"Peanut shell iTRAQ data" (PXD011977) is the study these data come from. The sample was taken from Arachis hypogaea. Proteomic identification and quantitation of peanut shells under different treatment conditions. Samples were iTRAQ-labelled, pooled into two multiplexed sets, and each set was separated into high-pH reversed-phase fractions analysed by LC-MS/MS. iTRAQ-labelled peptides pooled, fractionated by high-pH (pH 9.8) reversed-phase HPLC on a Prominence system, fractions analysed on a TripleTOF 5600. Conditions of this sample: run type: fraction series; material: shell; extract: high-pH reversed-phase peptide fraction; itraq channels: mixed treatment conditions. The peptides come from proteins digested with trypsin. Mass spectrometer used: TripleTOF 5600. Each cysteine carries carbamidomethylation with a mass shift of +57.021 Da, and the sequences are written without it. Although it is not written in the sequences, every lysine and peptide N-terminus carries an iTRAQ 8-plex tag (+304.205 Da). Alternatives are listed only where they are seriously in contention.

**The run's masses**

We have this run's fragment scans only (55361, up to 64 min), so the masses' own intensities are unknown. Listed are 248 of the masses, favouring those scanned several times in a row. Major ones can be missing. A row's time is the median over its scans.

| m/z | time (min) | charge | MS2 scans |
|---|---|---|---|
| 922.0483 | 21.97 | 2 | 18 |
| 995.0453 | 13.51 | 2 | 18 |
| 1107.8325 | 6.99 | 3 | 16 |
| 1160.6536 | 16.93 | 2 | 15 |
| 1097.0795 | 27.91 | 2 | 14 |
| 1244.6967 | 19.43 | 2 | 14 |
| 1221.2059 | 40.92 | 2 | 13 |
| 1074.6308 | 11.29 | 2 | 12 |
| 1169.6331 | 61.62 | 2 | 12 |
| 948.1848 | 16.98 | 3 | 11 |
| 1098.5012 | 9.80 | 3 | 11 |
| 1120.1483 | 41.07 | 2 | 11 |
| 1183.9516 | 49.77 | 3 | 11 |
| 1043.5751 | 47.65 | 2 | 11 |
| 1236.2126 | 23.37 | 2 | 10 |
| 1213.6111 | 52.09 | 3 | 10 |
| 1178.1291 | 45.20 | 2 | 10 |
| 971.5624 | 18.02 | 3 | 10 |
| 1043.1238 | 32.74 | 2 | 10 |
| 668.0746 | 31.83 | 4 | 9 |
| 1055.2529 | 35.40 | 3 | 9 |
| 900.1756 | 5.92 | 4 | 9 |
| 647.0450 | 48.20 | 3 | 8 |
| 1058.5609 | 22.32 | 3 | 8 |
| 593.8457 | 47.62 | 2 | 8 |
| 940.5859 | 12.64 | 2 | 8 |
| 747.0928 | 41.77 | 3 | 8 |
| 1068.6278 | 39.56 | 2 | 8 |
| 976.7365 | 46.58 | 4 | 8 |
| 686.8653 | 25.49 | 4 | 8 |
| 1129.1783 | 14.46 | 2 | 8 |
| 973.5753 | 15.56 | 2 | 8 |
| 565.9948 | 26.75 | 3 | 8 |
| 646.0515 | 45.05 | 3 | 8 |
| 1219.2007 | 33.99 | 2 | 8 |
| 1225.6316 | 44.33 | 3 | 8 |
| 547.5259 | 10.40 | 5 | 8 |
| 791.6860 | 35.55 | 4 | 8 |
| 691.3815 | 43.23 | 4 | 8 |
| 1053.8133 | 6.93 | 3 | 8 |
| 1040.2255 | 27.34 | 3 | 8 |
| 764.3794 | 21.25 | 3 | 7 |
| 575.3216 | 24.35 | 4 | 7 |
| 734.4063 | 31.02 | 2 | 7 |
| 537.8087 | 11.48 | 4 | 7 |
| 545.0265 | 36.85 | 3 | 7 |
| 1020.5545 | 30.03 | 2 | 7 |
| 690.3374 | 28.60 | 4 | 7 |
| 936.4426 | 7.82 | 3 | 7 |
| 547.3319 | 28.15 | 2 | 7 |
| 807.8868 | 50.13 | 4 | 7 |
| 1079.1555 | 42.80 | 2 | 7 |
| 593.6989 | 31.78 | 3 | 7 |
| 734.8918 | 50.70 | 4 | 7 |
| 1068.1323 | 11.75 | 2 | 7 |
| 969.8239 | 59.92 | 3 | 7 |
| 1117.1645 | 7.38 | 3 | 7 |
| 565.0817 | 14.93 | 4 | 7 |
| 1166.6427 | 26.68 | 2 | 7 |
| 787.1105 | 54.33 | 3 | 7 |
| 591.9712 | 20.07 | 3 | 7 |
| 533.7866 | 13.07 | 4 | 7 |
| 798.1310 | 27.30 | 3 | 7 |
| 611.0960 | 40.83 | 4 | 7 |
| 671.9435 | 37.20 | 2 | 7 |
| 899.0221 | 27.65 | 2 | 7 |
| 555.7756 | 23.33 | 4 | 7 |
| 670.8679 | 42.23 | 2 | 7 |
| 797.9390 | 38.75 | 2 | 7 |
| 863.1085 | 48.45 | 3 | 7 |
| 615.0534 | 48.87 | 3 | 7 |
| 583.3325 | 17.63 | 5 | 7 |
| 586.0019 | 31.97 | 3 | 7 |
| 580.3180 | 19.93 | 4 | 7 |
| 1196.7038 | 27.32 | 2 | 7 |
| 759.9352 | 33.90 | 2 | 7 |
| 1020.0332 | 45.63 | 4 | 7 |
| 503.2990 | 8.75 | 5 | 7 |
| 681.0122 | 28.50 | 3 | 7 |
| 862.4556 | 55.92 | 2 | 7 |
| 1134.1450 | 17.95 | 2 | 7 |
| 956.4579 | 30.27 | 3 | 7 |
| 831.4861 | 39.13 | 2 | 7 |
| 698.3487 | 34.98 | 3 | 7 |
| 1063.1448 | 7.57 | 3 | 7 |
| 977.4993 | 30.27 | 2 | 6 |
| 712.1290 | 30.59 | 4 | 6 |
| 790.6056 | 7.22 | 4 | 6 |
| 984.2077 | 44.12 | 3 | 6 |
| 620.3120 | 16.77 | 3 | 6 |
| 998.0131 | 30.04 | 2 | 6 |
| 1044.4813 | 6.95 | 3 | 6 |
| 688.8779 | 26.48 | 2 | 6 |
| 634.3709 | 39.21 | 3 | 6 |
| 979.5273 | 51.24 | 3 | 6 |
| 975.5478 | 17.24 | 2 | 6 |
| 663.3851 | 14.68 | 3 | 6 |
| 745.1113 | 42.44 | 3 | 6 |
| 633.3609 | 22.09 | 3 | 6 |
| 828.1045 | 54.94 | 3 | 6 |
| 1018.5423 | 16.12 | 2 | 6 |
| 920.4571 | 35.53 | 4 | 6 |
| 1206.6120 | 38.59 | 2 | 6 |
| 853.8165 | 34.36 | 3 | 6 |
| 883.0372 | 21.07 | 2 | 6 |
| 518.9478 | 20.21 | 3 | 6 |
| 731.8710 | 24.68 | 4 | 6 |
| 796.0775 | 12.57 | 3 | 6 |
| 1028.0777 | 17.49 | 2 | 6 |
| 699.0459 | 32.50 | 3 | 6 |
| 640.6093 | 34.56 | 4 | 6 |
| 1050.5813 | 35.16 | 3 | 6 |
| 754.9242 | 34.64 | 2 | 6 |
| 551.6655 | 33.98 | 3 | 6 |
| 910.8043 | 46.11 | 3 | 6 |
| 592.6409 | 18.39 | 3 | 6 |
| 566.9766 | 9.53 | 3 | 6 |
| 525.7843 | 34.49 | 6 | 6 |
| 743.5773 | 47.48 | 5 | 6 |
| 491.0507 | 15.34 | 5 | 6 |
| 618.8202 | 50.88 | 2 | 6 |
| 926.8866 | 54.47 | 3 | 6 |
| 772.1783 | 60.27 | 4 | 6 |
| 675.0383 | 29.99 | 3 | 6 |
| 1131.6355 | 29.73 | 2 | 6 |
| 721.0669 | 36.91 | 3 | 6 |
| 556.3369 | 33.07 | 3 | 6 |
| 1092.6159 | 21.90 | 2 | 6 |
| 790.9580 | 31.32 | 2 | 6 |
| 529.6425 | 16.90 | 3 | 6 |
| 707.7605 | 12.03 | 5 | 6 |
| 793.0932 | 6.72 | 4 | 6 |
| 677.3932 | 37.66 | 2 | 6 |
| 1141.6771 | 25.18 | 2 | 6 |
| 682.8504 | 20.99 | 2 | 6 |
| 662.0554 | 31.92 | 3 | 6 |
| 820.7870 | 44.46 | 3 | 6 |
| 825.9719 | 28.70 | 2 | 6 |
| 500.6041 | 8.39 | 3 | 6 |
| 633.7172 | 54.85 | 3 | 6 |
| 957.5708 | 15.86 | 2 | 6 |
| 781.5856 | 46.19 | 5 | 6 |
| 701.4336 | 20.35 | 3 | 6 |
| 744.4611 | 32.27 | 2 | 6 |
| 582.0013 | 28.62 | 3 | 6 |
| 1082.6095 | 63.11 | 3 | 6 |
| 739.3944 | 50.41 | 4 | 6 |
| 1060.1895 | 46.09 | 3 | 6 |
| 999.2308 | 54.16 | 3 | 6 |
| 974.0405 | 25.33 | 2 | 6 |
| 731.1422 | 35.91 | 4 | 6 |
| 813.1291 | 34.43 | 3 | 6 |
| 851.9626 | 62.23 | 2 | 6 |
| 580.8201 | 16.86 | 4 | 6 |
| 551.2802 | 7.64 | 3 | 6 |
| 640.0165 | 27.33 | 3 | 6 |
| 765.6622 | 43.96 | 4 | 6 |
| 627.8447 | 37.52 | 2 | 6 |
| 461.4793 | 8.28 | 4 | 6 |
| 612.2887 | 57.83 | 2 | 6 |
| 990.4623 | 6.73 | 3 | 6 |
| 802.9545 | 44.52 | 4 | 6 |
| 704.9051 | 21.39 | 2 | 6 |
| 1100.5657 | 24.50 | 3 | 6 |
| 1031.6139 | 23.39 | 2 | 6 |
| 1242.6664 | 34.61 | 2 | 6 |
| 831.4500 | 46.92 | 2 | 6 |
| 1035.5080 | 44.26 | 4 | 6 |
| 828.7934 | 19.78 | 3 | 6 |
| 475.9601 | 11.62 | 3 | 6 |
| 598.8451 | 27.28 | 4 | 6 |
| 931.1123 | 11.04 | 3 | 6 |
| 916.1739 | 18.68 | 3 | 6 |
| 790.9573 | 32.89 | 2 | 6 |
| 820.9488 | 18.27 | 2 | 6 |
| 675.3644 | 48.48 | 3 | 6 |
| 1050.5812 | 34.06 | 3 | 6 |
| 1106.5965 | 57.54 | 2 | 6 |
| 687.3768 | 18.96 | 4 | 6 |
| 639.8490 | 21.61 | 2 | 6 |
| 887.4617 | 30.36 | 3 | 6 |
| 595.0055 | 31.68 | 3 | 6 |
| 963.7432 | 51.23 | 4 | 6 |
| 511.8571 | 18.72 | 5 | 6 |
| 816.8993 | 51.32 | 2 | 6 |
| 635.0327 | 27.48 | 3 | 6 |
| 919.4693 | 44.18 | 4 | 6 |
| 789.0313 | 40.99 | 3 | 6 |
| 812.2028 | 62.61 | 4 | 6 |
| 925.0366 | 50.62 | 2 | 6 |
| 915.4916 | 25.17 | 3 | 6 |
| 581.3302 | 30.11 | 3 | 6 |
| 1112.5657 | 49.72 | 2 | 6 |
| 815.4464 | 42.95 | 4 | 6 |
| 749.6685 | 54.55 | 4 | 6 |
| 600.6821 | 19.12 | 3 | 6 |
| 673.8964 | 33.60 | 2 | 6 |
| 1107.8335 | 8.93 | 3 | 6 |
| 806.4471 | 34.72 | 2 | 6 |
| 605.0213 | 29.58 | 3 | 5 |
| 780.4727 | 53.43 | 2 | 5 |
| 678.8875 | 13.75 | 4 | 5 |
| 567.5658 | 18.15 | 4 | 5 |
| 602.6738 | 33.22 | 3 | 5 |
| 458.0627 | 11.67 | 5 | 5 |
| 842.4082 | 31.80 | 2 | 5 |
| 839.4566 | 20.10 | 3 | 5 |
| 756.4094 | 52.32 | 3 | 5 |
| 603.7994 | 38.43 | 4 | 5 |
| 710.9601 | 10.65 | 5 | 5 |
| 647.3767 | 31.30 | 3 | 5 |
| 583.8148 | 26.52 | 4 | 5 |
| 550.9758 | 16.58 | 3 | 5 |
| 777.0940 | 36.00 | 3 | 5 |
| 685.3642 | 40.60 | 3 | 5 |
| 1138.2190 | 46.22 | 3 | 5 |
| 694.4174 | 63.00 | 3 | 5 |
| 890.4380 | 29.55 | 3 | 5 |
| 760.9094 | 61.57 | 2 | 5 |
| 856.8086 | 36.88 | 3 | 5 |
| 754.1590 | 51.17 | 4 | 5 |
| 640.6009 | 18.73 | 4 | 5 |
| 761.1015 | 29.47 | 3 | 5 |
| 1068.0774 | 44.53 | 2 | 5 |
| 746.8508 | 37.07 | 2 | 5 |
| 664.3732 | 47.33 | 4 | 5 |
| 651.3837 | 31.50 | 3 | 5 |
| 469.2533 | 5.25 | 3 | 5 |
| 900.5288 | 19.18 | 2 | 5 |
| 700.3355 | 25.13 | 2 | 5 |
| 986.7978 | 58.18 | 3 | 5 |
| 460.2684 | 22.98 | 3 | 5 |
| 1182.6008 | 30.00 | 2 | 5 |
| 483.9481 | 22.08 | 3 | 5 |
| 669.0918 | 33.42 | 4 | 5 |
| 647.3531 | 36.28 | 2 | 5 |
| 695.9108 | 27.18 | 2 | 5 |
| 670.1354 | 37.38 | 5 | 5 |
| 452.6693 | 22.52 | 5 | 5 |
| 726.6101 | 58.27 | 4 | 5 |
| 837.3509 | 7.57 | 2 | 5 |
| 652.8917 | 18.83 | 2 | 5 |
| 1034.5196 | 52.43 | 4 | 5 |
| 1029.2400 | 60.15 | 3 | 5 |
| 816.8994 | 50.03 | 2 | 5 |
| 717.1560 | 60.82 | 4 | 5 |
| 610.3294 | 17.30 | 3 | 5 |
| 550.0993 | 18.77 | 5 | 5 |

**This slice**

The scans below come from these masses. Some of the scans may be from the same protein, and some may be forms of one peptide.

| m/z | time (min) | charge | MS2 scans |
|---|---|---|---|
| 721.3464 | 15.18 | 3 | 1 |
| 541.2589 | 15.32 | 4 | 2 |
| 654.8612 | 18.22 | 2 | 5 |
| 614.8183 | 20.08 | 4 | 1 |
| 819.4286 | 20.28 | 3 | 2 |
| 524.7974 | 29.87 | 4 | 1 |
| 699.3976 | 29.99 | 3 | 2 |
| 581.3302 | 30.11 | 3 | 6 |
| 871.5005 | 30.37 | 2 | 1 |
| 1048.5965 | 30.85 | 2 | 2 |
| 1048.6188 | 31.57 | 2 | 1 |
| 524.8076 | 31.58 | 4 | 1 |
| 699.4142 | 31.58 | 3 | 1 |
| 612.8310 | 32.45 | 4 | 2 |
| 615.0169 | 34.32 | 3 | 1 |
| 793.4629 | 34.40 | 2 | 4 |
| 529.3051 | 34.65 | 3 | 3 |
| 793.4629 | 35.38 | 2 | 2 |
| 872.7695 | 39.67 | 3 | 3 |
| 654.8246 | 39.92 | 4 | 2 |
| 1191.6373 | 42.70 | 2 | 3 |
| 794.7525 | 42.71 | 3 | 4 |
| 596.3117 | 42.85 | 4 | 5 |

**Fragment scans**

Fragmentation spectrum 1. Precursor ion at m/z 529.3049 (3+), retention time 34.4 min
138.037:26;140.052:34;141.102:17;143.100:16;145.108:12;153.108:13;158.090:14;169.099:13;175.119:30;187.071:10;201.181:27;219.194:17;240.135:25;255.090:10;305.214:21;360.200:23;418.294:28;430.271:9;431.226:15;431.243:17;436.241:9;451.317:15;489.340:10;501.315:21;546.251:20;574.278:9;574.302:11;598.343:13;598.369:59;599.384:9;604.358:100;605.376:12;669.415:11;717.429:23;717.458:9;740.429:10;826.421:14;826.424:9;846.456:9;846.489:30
Ranked matches:
1) LADLEAAPAALAR: 99%
Interpreted peaks: 175.119 -> y1, 430.271 -> y4, 501.315 -> y5, 598.369 -> y6, 669.415 -> y7, 740.429 -> y8, 418.294 -> b1, 489.340 -> b2, 604.358 -> b3, 717.458 -> b4, 846.489 -> b5, 158.090 -> y1-NH3, 141.102 -> internal AP-CO, 169.099 -> internal AP, 187.071 -> internal AD, 240.135 -> internal AAP, 305.214 -> intact tag

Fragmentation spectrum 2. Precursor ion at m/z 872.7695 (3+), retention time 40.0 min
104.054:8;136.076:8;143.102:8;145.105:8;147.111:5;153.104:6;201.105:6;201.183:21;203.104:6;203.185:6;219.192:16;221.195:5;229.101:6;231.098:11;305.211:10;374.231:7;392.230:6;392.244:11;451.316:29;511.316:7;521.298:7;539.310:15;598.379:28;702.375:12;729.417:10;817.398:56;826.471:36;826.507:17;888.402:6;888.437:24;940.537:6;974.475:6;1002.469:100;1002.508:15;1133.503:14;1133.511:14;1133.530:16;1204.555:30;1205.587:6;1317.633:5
Ranked matches:
1) SFYDANMALTEENPMFK: 99%
Interpreted peaks: 451.316 -> y1, 598.379 -> y2, 729.417 -> y3, 826.471 -> y4, 940.537 -> y5, 392.244 -> b1, 539.310 -> b2, 702.375 -> b3, 817.398 -> b4, 888.437 -> b5, 1002.469 -> b6, 1133.530 -> b7, 1204.555 -> b8, 1317.633 -> b9, 521.298 -> b2-H2O, 511.316 -> a2, 201.105 -> internal PM-CO, 229.101 -> internal PM, 231.098 -> internal TE, 104.054 -> imm M, 136.076 -> imm Y, 305.211 -> intact tag

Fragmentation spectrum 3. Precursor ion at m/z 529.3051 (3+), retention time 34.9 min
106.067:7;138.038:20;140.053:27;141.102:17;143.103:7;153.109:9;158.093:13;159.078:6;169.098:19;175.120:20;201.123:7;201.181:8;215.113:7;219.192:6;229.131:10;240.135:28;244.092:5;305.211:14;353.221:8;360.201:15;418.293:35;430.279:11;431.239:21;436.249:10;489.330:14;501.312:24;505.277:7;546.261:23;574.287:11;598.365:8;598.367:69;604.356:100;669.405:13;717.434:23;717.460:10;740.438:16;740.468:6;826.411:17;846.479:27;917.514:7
Same precursor as scan 1. The peaks in common include scan 1's b3, b5, y1, y4, y5, y6, y7 and y8.
Ranked matches:
1) LADLEAAPAALAR: 99%
Interpreted peaks: 175.120 -> y1, 430.279 -> y4, 501.312 -> y5, 598.367 -> y6, 669.405 -> y7, 740.438 -> y8, 418.293 -> b1, 489.330 -> b2, 604.356 -> b3, 717.434 -> b4, 846.479 -> b5, 917.514 -> b6, 158.093 -> y1-NH3, 229.131 -> y2-NH3, 141.102 -> internal AP-CO, 169.098 -> internal AP, 240.135 -> internal AAP, 305.211 -> intact tag

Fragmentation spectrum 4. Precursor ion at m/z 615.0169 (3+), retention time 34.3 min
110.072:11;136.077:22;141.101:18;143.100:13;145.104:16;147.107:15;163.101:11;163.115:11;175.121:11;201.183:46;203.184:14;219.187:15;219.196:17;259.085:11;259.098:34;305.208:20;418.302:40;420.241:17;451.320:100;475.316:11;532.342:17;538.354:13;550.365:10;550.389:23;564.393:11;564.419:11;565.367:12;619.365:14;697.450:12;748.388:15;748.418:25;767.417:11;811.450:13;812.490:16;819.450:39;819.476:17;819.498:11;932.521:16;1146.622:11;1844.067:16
Ranked matches:
1) LNSEAIVDFVK: 99%
Interpreted peaks: 451.320 -> y1, 550.389 -> y2, 697.450 -> y3, 812.490 -> y4, 418.302 -> b1, 532.342 -> b2, 619.365 -> b3, 748.418 -> b4, 819.450 -> b5, 932.521 -> b6, 1146.622 -> b8

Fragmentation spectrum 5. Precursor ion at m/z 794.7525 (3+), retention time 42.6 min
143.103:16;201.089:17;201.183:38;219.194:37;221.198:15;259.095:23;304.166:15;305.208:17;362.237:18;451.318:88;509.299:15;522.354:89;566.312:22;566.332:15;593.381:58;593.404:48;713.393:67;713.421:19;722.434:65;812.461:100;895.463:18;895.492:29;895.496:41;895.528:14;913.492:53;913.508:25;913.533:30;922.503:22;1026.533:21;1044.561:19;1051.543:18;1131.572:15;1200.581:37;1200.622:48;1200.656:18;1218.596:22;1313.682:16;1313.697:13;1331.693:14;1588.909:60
Ranked matches:
1) GFGFVTMSSIEEAEAAK: 99%
Interpreted peaks: 451.318 -> y1, 522.354 -> y2, 593.381 -> y3, 722.434 -> y4, 922.503 -> y6, 1051.543 -> y7, 362.237 -> b1, 509.299 -> b2, 566.332 -> b3, 713.393 -> b4, 812.461 -> b5, 913.508 -> b6, 1044.561 -> b7, 1131.572 -> b8, 1218.596 -> b9, 1331.693 -> b10, 895.496 -> b6-H2O, 1026.533 -> b7-H2O, 1200.622 -> b9-H2O, 1313.682 -> b10-H2O, 259.095 -> internal EE, 304.166 -> internal GFV

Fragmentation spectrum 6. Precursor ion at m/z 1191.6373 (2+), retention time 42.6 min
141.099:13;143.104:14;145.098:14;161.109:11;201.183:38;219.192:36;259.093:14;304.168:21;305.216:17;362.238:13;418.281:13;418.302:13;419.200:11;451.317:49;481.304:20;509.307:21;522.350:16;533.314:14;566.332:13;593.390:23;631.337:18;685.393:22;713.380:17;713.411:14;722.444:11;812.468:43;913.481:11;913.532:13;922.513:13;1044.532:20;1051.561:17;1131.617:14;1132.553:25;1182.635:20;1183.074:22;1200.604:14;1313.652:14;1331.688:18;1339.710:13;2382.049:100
Same neutral mass as scan 5, in a different charge state and at about the same time. The peaks in common include scan 5's b5, b10, y1, y2, y3, y4, y6 and y7.
Ranked matches:
1) GFGFVTMSSIEEAEAAK: 99%
Interpreted peaks: 451.317 -> y1, 522.350 -> y2, 593.390 -> y3, 722.444 -> y4, 922.513 -> y6, 1051.561 -> y7, 362.238 -> b1, 509.307 -> b2, 566.332 -> b3, 713.380 -> b4, 812.468 -> b5, 1044.532 -> b7, 1331.688 -> b10, 1200.604 -> b9-H2O, 481.304 -> a2, 685.393 -> a4, 1182.635 -> prec-H2O(2+)

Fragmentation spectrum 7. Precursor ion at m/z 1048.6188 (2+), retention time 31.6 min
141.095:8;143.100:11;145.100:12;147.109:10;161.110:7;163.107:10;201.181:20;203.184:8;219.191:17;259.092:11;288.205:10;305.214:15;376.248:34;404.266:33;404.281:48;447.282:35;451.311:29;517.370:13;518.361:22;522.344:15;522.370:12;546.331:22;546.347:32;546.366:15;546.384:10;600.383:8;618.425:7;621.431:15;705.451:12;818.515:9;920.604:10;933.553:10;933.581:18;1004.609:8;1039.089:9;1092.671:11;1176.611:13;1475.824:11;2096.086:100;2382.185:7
Ranked matches:
1) VITSLDAGDSIVVAK: 99%
Interpreted peaks: 451.311 -> y1, 621.431 -> y3, 920.604 -> y6, 1092.671 -> y8, 404.281 -> b1, 517.370 -> b2, 618.425 -> b3, 705.451 -> b4, 818.515 -> b5, 933.553 -> b6, 1004.609 -> b7, 1475.824 -> b12, 305.214 -> intact tag

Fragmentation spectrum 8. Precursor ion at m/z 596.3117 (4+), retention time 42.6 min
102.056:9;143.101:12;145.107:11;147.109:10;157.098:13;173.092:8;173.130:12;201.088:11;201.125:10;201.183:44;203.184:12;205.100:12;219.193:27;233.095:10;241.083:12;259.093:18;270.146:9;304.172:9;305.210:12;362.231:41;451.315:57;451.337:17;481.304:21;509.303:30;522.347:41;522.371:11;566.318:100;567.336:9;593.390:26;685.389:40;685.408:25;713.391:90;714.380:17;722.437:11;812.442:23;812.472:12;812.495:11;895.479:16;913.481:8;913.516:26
Same neutral mass as scan 5, in a different charge state and at about the same time. The peaks in common include scan 5's b3, b4, b5, b6, y1, y2, y3 and y4.
Ranked matches:
1) GFGFVTMSSIEEAEAAK: 99%
Interpreted peaks: 451.315 -> y1, 522.347 -> y2, 593.390 -> y3, 722.437 -> y4, 362.231 -> b1, 509.303 -> b2, 566.318 -> b3, 713.391 -> b4, 812.472 -> b5, 913.516 -> b6, 481.304 -> a2, 173.092 -> internal EA-CO, 173.130 -> internal VT-CO, 201.088 -> internal EA, 201.125 -> internal VT, 205.100 -> internal TM-CO, 233.095 -> internal TM, 241.083 -> internal EE-H2O, 259.093 -> internal EE, 102.056 -> imm E, 305.210 -> intact tag

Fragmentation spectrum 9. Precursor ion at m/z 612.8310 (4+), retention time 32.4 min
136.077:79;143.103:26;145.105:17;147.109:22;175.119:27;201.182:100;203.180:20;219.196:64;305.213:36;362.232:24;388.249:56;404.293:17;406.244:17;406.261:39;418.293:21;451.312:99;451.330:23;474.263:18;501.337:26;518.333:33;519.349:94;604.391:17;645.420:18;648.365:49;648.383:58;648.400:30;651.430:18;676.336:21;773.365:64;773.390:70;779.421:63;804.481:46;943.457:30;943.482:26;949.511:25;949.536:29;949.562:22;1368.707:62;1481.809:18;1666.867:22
Ranked matches:
1) TLIGDYLGERDEMSLK: 99%
Interpreted peaks: 451.312 -> y1, 651.430 -> y3, 1368.707 -> y9, 1481.809 -> y10, 406.261 -> b1, 519.349 -> b2, 804.481 -> b5, 1666.867 -> b12, 676.336 -> y9-NH3(2+), 501.337 -> b2-H2O, 949.536 -> b6-H2O, 136.077 -> imm Y, 305.213 -> intact tag

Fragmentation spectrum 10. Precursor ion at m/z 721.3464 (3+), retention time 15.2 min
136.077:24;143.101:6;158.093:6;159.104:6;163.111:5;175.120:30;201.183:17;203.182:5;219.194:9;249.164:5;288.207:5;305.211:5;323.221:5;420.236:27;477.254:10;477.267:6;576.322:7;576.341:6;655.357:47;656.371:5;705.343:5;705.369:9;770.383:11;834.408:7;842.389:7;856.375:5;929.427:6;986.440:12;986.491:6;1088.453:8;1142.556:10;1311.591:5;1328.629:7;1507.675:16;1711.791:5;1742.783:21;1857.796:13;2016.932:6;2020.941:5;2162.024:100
Ranked matches:
1) DGVEEADRSEDGFYIR: 99%
Interpreted peaks: 175.120 -> y1, 288.207 -> y2, 655.357 -> y5, 770.383 -> y6, 986.440 -> y8, 1142.556 -> y9, 1328.629 -> y11, 1742.783 -> y15, 420.236 -> b1, 477.267 -> b2, 576.322 -> b3, 705.369 -> b4, 834.408 -> b5, 1507.675 -> b11, 1711.791 -> b13, 856.375 -> b13(2+), 158.093 -> y1-NH3, 1311.591 -> y11-NH3, 1857.796 -> b14-NH3, 2162.024 -> prec, 136.077 -> imm Y, 305.211 -> intact tag

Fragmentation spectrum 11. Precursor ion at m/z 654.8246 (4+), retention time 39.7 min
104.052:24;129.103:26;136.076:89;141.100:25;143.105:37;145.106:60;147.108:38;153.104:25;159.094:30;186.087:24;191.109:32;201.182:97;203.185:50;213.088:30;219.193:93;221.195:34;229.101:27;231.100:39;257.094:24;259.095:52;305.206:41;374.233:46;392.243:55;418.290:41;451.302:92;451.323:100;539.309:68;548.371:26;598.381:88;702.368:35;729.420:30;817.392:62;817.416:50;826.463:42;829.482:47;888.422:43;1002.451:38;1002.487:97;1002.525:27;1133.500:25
The same neutral mass as scan 2, at another charge and at about the same time. Shared peaks include scan 2's b3, b4, b5, b6, y1, y2, y3 and y4.
Ranked matches:
1) SFYDANMALTEENPMFK: 99%
Interpreted peaks: 451.323 -> y1, 598.381 -> y2, 729.420 -> y3, 826.463 -> y4, 392.243 -> b1, 539.309 -> b2, 702.368 -> b3, 817.392 -> b4, 888.422 -> b5, 1002.487 -> b6, 1133.500 -> b7, 104.052 -> imm M, 136.076 -> imm Y

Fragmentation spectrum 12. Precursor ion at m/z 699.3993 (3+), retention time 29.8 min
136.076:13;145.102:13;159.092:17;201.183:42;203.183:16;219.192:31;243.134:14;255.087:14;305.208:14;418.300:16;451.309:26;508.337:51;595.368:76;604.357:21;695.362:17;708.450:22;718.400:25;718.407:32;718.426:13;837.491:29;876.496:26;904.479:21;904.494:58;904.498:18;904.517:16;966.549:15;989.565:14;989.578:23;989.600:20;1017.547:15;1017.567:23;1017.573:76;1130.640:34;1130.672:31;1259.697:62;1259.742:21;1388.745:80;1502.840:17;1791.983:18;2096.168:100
Ranked matches:
1) RQEWLLEELSGK: 99%
Interpreted peaks: 451.309 -> y1, 508.337 -> y2, 595.368 -> y3, 708.450 -> y4, 837.491 -> y5, 966.549 -> y6, 718.407 -> b3, 904.494 -> b4, 1017.573 -> b5, 1130.672 -> b6, 1259.697 -> b7, 1388.745 -> b8, 876.496 -> a4, 989.578 -> a5, 243.134 -> internal LE, 159.092 -> imm W, 305.208 -> intact tag

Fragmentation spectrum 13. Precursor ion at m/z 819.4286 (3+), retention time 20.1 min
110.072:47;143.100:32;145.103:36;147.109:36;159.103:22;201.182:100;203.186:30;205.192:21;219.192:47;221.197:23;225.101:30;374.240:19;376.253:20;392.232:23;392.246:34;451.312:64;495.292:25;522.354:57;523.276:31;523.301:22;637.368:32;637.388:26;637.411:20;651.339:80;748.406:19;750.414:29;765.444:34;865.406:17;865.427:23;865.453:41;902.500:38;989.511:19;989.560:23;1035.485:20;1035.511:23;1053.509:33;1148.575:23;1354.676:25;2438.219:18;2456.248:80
Ranked matches:
1) SMQVDTSIMGLSHQDAK: 99%
Interpreted peaks: 451.312 -> y1, 522.354 -> y2, 637.388 -> y3, 765.444 -> y4, 902.500 -> y5, 392.246 -> b1, 523.276 -> b2, 651.339 -> b3, 750.414 -> b4, 865.427 -> b5, 1053.509 -> b7, 1354.676 -> b10, 748.406 -> y4-NH3, 1035.511 -> b7-H2O, 1148.575 -> b8-H2O, 495.292 -> a2, 110.072 -> imm H

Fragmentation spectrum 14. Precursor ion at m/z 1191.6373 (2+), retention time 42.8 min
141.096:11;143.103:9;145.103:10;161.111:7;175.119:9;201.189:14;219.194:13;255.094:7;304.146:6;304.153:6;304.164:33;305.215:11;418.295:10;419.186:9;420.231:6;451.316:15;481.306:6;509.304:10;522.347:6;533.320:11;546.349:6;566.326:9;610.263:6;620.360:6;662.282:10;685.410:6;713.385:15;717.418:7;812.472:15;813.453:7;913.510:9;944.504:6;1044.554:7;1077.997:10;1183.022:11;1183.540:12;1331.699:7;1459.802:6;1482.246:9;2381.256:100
The same precursor as scan 6 and at about the same time. Recurring here: scan 6's b2, b3, b4, b5, b7, b10, y1 and y2.
Ranked matches:
1) GFGFVTMSSIEEAEAAK: 99%
Interpreted peaks: 451.316 -> y1, 522.347 -> y2, 509.304 -> b2, 566.326 -> b3, 713.385 -> b4, 812.472 -> b5, 913.510 -> b6, 1044.554 -> b7, 1331.699 -> b10, 481.306 -> a2, 304.164 -> internal GFV, 305.215 -> intact tag

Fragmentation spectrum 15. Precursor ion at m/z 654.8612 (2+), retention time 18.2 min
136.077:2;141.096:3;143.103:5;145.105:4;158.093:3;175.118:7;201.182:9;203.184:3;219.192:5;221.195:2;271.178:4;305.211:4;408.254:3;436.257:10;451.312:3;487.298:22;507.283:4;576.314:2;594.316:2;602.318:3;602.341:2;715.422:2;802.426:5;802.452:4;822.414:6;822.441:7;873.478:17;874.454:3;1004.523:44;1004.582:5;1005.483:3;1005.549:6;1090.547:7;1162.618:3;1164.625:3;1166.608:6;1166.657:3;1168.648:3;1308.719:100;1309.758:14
Ranked matches:
1) MASIDAQLR: 99%
Interpreted peaks: 175.118 -> y1, 487.298 -> y4, 602.318 -> y5, 715.422 -> y6, 802.452 -> y7, 873.478 -> y8, 436.257 -> b1, 507.283 -> b2, 594.316 -> b3, 822.441 -> b5, 158.093 -> y1-NH3, 271.178 -> y2-NH3, 576.314 -> b3-H2O, 408.254 -> a1, 1308.719 -> prec, 305.211 -> intact tag

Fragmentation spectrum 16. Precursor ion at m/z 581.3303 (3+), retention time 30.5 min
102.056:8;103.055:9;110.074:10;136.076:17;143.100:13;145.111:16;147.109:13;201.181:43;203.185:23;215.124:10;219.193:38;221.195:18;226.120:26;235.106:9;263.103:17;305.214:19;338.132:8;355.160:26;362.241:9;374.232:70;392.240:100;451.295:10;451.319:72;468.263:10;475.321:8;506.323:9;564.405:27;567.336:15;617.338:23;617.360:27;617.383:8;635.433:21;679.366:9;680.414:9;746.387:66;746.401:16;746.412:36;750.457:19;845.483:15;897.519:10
Ranked matches:
1) SPQEVFDALK: 99%
Interpreted peaks: 451.319 -> y1, 564.405 -> y2, 635.433 -> y3, 750.457 -> y4, 897.519 -> y5, 392.240 -> b1, 617.360 -> b3, 746.401 -> b4, 845.483 -> b5, 355.160 -> internal PQE, 102.056 -> imm E, 305.214 -> intact tag

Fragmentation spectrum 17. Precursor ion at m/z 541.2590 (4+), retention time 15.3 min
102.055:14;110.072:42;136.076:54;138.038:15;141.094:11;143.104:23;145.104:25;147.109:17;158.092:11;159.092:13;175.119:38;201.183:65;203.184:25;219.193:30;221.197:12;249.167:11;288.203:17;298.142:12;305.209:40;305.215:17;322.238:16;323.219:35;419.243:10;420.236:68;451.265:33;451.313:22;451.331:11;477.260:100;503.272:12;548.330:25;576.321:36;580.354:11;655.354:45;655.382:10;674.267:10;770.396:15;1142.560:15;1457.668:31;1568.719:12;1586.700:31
Same neutral mass as scan 10, at another charge and at about the same time. The peaks in common include that scan's b1, b2, b3, y1, y2, y5, y6 and y9.
Ranked matches:
1) DGVEEADRSEDGFYIR: 99%
Interpreted peaks: 175.119 -> y1, 288.203 -> y2, 451.265 -> y3, 655.354 -> y5, 770.396 -> y6, 1142.560 -> y9, 1457.668 -> y12, 1586.700 -> y13, 420.236 -> b1, 477.260 -> b2, 576.321 -> b3, 158.092 -> y1-NH3, 1568.719 -> y13-H2O, 548.330 -> a3, 102.055 -> imm E, 136.076 -> imm Y

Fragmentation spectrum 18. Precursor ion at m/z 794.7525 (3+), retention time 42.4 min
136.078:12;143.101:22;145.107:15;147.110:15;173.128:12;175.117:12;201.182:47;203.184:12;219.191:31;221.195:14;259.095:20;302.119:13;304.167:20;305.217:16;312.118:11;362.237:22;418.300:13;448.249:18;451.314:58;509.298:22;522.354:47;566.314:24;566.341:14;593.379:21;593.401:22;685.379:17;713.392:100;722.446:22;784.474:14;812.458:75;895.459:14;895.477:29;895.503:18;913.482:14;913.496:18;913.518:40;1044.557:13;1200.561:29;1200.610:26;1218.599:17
Same precursor as scan 5 and at about the same time. Recurring here: scan 5's b4, b5, b6, b7, b9, y1, y2 and y4.
Ranked matches:
1) GFGFVTMSSIEEAEAAK: 99%
Interpreted peaks: 451.314 -> y1, 522.354 -> y2, 593.401 -> y3, 722.446 -> y4, 362.237 -> b1, 509.298 -> b2, 566.314 -> b3, 713.392 -> b4, 812.458 -> b5, 913.518 -> b6, 1044.557 -> b7, 1218.599 -> b9, 895.503 -> b6-H2O, 1200.610 -> b9-H2O, 304.167 -> internal GFV

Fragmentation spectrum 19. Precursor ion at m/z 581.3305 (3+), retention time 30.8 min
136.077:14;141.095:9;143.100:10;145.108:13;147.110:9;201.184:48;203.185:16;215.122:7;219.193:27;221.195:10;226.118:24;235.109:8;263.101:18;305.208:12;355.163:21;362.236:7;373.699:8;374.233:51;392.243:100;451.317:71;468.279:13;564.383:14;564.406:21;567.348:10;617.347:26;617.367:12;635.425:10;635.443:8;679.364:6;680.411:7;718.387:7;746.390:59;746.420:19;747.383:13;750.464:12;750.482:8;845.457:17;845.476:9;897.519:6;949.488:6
Same precursor as scan 16 and at about the same time. Shared peaks include scan 16's b3, b4, b5, y1, y2, y3, y4 and y5.
Ranked matches:
1) SPQEVFDALK: 99%
Interpreted peaks: 451.317 -> y1, 564.406 -> y2, 635.443 -> y3, 750.464 -> y4, 897.519 -> y5, 392.243 -> b1, 617.347 -> b3, 746.390 -> b4, 845.476 -> b5, 226.118 -> internal PQ, 235.109 -> internal FD-CO, 263.101 -> internal FD, 355.163 -> internal PQE

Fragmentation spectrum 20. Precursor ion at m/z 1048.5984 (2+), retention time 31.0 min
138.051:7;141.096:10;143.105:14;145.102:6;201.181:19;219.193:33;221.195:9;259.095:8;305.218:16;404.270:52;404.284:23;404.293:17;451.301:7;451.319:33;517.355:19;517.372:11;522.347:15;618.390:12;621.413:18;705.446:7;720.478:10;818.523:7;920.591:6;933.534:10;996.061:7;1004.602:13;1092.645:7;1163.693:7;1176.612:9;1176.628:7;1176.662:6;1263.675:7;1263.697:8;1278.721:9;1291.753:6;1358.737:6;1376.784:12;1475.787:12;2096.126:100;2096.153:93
Same precursor as scan 7. Shared peaks include that scan's b1, b2, b4, b5, b7, y1 and y6.
Ranked matches:
1) VITSLDAGDSIVVAK: 99%
Interpreted peaks: 451.319 -> y1, 522.347 -> y2, 621.413 -> y3, 720.478 -> y4, 920.591 -> y6, 1092.645 -> y8, 1163.693 -> y9, 1278.721 -> y10, 404.284 -> b1, 517.372 -> b2, 705.446 -> b4, 818.523 -> b5, 1004.602 -> b7, 1176.628 -> b9, 1263.675 -> b10, 1376.784 -> b11, 1358.737 -> b11-H2O

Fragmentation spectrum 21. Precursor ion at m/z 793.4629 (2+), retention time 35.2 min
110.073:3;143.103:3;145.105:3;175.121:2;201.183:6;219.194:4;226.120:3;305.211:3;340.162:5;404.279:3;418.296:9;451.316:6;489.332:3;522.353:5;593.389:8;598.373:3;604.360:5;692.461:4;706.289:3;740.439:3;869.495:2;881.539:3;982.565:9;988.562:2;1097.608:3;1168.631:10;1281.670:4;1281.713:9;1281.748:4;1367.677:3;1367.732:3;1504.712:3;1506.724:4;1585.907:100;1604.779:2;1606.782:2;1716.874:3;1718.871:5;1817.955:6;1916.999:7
Same neutral mass as scan 3, at another charge and at about the same time. Shared peaks include that scan's b1, b2, b3, y1, y6 and y8.
Ranked matches:
1) LADLEAAPAALAR: 99%
Interpreted peaks: 175.121 -> y1, 598.373 -> y6, 740.439 -> y8, 869.495 -> y9, 982.565 -> y10, 1097.608 -> y11, 1168.631 -> y12, 418.296 -> b1, 489.332 -> b2, 604.360 -> b3, 988.562 -> b7, 305.211 -> intact tag

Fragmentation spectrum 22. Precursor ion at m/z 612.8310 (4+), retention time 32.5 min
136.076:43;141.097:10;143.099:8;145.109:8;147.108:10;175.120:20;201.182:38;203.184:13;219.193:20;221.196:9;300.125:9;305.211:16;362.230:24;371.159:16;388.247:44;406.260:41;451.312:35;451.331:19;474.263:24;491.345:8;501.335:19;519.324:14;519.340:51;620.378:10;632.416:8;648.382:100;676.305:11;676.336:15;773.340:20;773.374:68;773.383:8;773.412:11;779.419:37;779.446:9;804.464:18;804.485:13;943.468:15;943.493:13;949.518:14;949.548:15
The same precursor as scan 9 and at about the same time. Shared peaks include that scan's b1, b2, b5 and y1.
Ranked matches:
1) TLIGDYLGERDEMSLK: 90%
Interpreted peaks: 451.312 -> y1, 406.260 -> b1, 519.340 -> b2, 804.485 -> b5, 676.336 -> y9-NH3(2+), 501.335 -> b2-H2O, 949.518 -> b6-H2O, 491.345 -> a2, 136.076 -> imm Y, 305.211 -> intact tag

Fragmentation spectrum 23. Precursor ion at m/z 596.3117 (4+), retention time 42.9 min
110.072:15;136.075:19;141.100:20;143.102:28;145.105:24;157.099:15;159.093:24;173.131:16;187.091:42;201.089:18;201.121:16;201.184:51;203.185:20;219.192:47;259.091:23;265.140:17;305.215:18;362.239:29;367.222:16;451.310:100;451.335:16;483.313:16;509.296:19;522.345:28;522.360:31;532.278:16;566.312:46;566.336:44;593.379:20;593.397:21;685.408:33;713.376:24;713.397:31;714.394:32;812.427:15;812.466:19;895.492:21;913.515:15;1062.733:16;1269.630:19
Same precursor as scan 8 and at about the same time. Recurring here: that scan's b1, b4, b5, b6, y2 and y3.
Ranked matches:
1) GFGFVTMSSIEEAEAAK: 99%
Interpreted peaks: 522.360 -> y2, 593.397 -> y3, 362.239 -> b1, 566.336 -> b3, 713.397 -> b4, 812.466 -> b5, 913.515 -> b6, 895.492 -> b6-H2O, 305.215 -> intact tag

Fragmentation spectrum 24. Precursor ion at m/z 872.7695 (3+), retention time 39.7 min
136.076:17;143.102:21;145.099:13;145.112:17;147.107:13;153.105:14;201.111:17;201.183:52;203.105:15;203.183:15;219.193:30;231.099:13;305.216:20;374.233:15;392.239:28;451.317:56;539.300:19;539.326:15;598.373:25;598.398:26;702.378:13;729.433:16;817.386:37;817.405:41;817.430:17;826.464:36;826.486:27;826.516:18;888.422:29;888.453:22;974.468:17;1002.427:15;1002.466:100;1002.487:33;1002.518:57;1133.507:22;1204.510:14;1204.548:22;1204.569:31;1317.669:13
Same precursor as scan 2 and at about the same time. Recurring here: that scan's b4, b5, b6, b7, b8, y1, y3 and y4.
Ranked matches:
1) SFYDANMALTEENPMFK: 99%
Interpreted peaks: 451.317 -> y1, 598.398 -> y2, 729.433 -> y3, 826.486 -> y4, 392.239 -> b1, 539.326 -> b2, 702.378 -> b3, 817.405 -> b4, 888.453 -> b5, 1002.487 -> b6, 1133.507 -> b7, 1204.569 -> b8, 1317.669 -> b9, 136.076 -> imm Y, 305.216 -> intact tag

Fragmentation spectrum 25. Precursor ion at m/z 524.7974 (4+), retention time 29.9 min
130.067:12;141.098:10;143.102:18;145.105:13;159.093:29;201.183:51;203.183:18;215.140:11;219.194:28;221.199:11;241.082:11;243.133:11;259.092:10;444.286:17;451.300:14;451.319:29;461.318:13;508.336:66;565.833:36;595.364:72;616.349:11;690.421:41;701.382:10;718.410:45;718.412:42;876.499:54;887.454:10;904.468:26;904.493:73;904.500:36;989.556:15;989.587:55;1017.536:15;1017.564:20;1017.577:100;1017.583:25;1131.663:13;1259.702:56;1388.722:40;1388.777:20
The same neutral mass as scan 12, in a different charge state and at about the same time. The peaks in common include scan 12's b3, b4, b5, b7, b8, y1, y2 and y3.
Ranked matches:
1) RQEWLLEELSGK: 99%
Interpreted peaks: 451.319 -> y1, 508.336 -> y2, 595.364 -> y3, 461.318 -> b1, 718.412 -> b3, 904.493 -> b4, 1017.577 -> b5, 565.833 -> b6(2+), 1259.702 -> b7, 1388.722 -> b8, 701.382 -> b3-NH3, 887.454 -> b4-NH3, 690.421 -> a3, 876.499 -> a4, 989.587 -> a5, 215.140 -> internal LE-CO, 241.082 -> internal EE-H2O, 243.133 -> internal LE, 259.092 -> internal EE, 159.093 -> imm W

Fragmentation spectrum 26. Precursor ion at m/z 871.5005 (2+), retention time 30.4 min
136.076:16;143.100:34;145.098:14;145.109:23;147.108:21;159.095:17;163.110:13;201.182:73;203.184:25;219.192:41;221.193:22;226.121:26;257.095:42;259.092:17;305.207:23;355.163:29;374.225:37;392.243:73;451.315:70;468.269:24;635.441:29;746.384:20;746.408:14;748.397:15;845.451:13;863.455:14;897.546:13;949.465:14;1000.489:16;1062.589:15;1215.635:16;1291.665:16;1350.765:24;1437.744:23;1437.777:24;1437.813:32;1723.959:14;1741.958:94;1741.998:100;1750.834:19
Same neutral mass as scan 19, at another charge and at about the same time. Recurring here: scan 19's b1, y1 and y3.
Ranked matches:
1) SPQEVFDALK: 99%
Interpreted peaks: 451.315 -> y1, 635.441 -> y3, 897.546 -> y5, 1350.765 -> y9, 392.243 -> b1, 746.408 -> b4, 845.451 -> b5, 1291.665 -> b9, 1741.998 -> prec, 355.163 -> internal PQE

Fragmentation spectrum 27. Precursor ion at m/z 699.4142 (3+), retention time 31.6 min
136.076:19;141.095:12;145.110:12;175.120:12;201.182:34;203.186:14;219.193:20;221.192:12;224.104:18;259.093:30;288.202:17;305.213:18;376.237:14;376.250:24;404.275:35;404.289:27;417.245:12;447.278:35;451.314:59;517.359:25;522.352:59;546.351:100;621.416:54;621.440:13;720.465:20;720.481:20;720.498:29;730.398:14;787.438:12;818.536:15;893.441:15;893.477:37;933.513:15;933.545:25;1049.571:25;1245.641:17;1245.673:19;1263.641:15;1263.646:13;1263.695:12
The same neutral mass as scan 7, in a different charge state and at about the same time. Shared peaks include scan 7's b1, b2, b6, y1 and y3.
Ranked matches:
1) VITSLDAGDSIVVAK: 99%
Interpreted peaks: 451.314 -> y1, 522.352 -> y2, 621.416 -> y3, 720.498 -> y4, 404.275 -> b1, 517.359 -> b2, 818.536 -> b5, 933.545 -> b6, 1263.646 -> b10, 1245.673 -> b10-H2O

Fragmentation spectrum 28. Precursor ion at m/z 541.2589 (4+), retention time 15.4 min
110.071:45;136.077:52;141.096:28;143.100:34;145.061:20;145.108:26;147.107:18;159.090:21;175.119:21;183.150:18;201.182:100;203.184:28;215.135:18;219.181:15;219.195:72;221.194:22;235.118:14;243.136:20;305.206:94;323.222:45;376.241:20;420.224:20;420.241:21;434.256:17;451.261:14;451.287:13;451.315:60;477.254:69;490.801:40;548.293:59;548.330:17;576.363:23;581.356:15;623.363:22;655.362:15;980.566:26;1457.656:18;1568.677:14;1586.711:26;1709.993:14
Same precursor as scan 17 and at about the same time. Shared peaks include scan 17's b1, b2, y1, y3, y5, y12 and y13.
Ranked matches:
1) DGVEEADRSEDGFYIR: 90%
Interpreted peaks: 175.119 -> y1, 451.261 -> y3, 655.362 -> y5, 1457.656 -> y12, 1586.711 -> y13, 420.241 -> b1, 477.254 -> b2, 1568.677 -> y13-H2O, 548.330 -> a3, 136.077 -> imm Y

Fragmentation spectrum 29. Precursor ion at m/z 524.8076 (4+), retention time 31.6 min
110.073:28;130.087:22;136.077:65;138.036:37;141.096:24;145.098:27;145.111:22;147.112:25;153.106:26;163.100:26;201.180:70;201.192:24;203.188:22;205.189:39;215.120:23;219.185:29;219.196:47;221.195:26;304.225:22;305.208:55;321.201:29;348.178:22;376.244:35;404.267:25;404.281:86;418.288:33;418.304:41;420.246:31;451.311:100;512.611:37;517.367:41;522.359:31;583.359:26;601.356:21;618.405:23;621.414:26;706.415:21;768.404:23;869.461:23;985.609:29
Same neutral mass as scan 20, in a different charge state. Shared peaks include that scan's b1, b2, y1, y2 and y3.
Ranked matches:
1) VITSLDAGDSIVVAK: 90%
Interpreted peaks: 451.311 -> y1, 522.359 -> y2, 621.414 -> y3, 404.281 -> b1, 517.367 -> b2, 618.405 -> b3, 305.208 -> intact tag

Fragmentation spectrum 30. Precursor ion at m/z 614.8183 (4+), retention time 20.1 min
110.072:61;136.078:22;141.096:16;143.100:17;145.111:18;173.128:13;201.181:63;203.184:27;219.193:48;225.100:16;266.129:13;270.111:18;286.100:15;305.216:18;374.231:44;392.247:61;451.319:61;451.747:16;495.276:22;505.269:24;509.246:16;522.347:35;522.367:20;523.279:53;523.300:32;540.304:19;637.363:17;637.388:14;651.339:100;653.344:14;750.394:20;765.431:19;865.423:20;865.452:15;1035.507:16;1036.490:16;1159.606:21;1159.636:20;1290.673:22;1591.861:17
The same neutral mass as scan 13, at another charge and at about the same time. Shared peaks include scan 13's b1, b2, b3, y1, y2, y3 and y4.
Ranked matches:
1) SMQVDTSIMGLSHQDAK: 99%
Interpreted peaks: 451.319 -> y1, 522.347 -> y2, 637.388 -> y3, 765.431 -> y4, 451.747 -> y5(2+), 495.276 -> y6(2+), 1159.636 -> y8, 1290.673 -> y9, 1591.861 -> y12, 392.247 -> b1, 523.279 -> b2, 651.339 -> b3, 865.452 -> b5, 505.269 -> b2-H2O, 1035.507 -> b7-H2O, 1036.490 -> b7-NH3, 225.100 -> internal SH, 110.072 -> imm H

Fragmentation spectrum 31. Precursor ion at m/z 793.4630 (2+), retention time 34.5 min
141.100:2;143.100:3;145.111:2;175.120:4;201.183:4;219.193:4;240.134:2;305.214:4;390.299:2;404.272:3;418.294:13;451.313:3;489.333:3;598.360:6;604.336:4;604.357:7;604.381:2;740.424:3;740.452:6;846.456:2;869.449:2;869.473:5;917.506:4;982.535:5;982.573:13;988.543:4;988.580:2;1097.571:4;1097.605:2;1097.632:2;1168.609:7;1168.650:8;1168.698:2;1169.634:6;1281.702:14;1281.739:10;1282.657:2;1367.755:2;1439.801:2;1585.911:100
Same precursor as scan 21. Recurring here: that scan's b3, b7, y1, y6, y8, y10, y11 and y12.
Ranked matches:
1) LADLEAAPAALAR: 99%
Interpreted peaks: 175.120 -> y1, 598.360 -> y6, 740.452 -> y8, 869.473 -> y9, 982.573 -> y10, 1097.605 -> y11, 1168.650 -> y12, 418.294 -> b1, 489.333 -> b2, 604.357 -> b3, 988.580 -> b7, 390.299 -> a1, 240.134 -> internal AAP, 305.214 -> intact tag

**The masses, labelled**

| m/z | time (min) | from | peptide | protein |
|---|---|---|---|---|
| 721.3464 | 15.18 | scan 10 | DGVEEADRSEDGFYIR | Glucose-1-phosphate adenylyltransferase (A0A445E3G2) |
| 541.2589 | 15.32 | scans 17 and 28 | DGVEEADRSEDGFYIR | Glucose-1-phosphate adenylyltransferase (A0A445E3G2) |
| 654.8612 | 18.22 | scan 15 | MASIDAQLR | phosphoenolpyruvate carboxylase (A0A445CI83) |
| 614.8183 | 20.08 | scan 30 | SMQVDTSIMGLSHQDAK | Glucose-1-phosphate adenylyltransferase (A0A445E3G2) |
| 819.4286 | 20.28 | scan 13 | SMQVDTSIMGLSHQDAK | Glucose-1-phosphate adenylyltransferase (A0A445E3G2) |
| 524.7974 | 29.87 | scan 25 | RQEWLLEELSGK | phosphoenolpyruvate carboxylase (A0A445CI83) |
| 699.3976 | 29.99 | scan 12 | RQEWLLEELSGK | phosphoenolpyruvate carboxylase (A0A445CI83) |
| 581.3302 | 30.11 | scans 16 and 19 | SPQEVFDALK | phosphoenolpyruvate carboxylase (A0A445CI83) |
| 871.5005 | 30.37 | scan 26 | SPQEVFDALK | phosphoenolpyruvate carboxylase (A0A445CI83) |
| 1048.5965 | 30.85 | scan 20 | VITSLDAGDSIVVAK | phosphoenolpyruvate carboxylase (A0A445CI83) |
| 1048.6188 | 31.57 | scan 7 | VITSLDAGDSIVVAK | phosphoenolpyruvate carboxylase (A0A445CI83) |
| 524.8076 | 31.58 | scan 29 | VITSLDAGDSIVVAK | phosphoenolpyruvate carboxylase (A0A445CI83) |
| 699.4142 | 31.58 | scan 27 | VITSLDAGDSIVVAK | phosphoenolpyruvate carboxylase (A0A445CI83) |
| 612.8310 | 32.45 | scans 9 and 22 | TLIGDYLGERDEMSLK | SEC7 domain-containing protein (A0A444ZLF4) |
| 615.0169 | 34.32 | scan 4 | LNSEAIVDFVK | a variant or close relative of SEC7 domain-containing protein (A0A444ZLF4) |
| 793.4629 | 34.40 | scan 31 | LADLEAAPAALAR | phosphoenolpyruvate carboxylase (A0A445CI83) |
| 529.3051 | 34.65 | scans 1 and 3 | LADLEAAPAALAR | phosphoenolpyruvate carboxylase (A0A445CI83) |
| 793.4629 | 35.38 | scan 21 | LADLEAAPAALAR | phosphoenolpyruvate carboxylase (A0A445CI83) |
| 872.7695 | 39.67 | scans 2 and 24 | SFYDANMALTEENPMFK | Glucose-1-phosphate adenylyltransferase (A0A445E3G2) |
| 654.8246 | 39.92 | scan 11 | SFYDANMALTEENPMFK | Glucose-1-phosphate adenylyltransferase (A0A445E3G2) |
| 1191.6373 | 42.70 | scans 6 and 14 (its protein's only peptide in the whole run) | GFGFVTMSSIEEAEAAK | RRM domain-containing protein (A0A445E6X1) (rests on one peptide) |
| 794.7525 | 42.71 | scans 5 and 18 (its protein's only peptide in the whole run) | GFGFVTMSSIEEAEAAK | RRM domain-containing protein (A0A445E6X1) (rests on one peptide) |
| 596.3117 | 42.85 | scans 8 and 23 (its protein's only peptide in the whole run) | GFGFVTMSSIEEAEAAK | RRM domain-containing protein (A0A445E6X1) (rests on one peptide) |

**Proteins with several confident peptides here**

- Scans 1, 3, 7, 12, 15, 16, 19, 20, 21, 25, 26, 27, 29 and 31: 5 peptides of phosphoenolpyruvate carboxylase (Ahy_A07g037253, A0A445CI83). These scans cover residues 9-17, 82-96, 152-161, 505-516 and 587-599 of its 992 residues.
- Scans 2, 10, 11, 13, 17, 24, 28 and 30: 3 peptides of Glucose-1-phosphate adenylyltransferase (Ahy_A03g016516, A0A445E3G2). These scans cover residues 272-288, 351-367 and 482-497 of its 515 residues.
- Scans 4, 9 and 22: 2 peptides of SEC7 domain-containing protein (Ahy_B04g071711, A0A444ZLF4) or of its close relatives.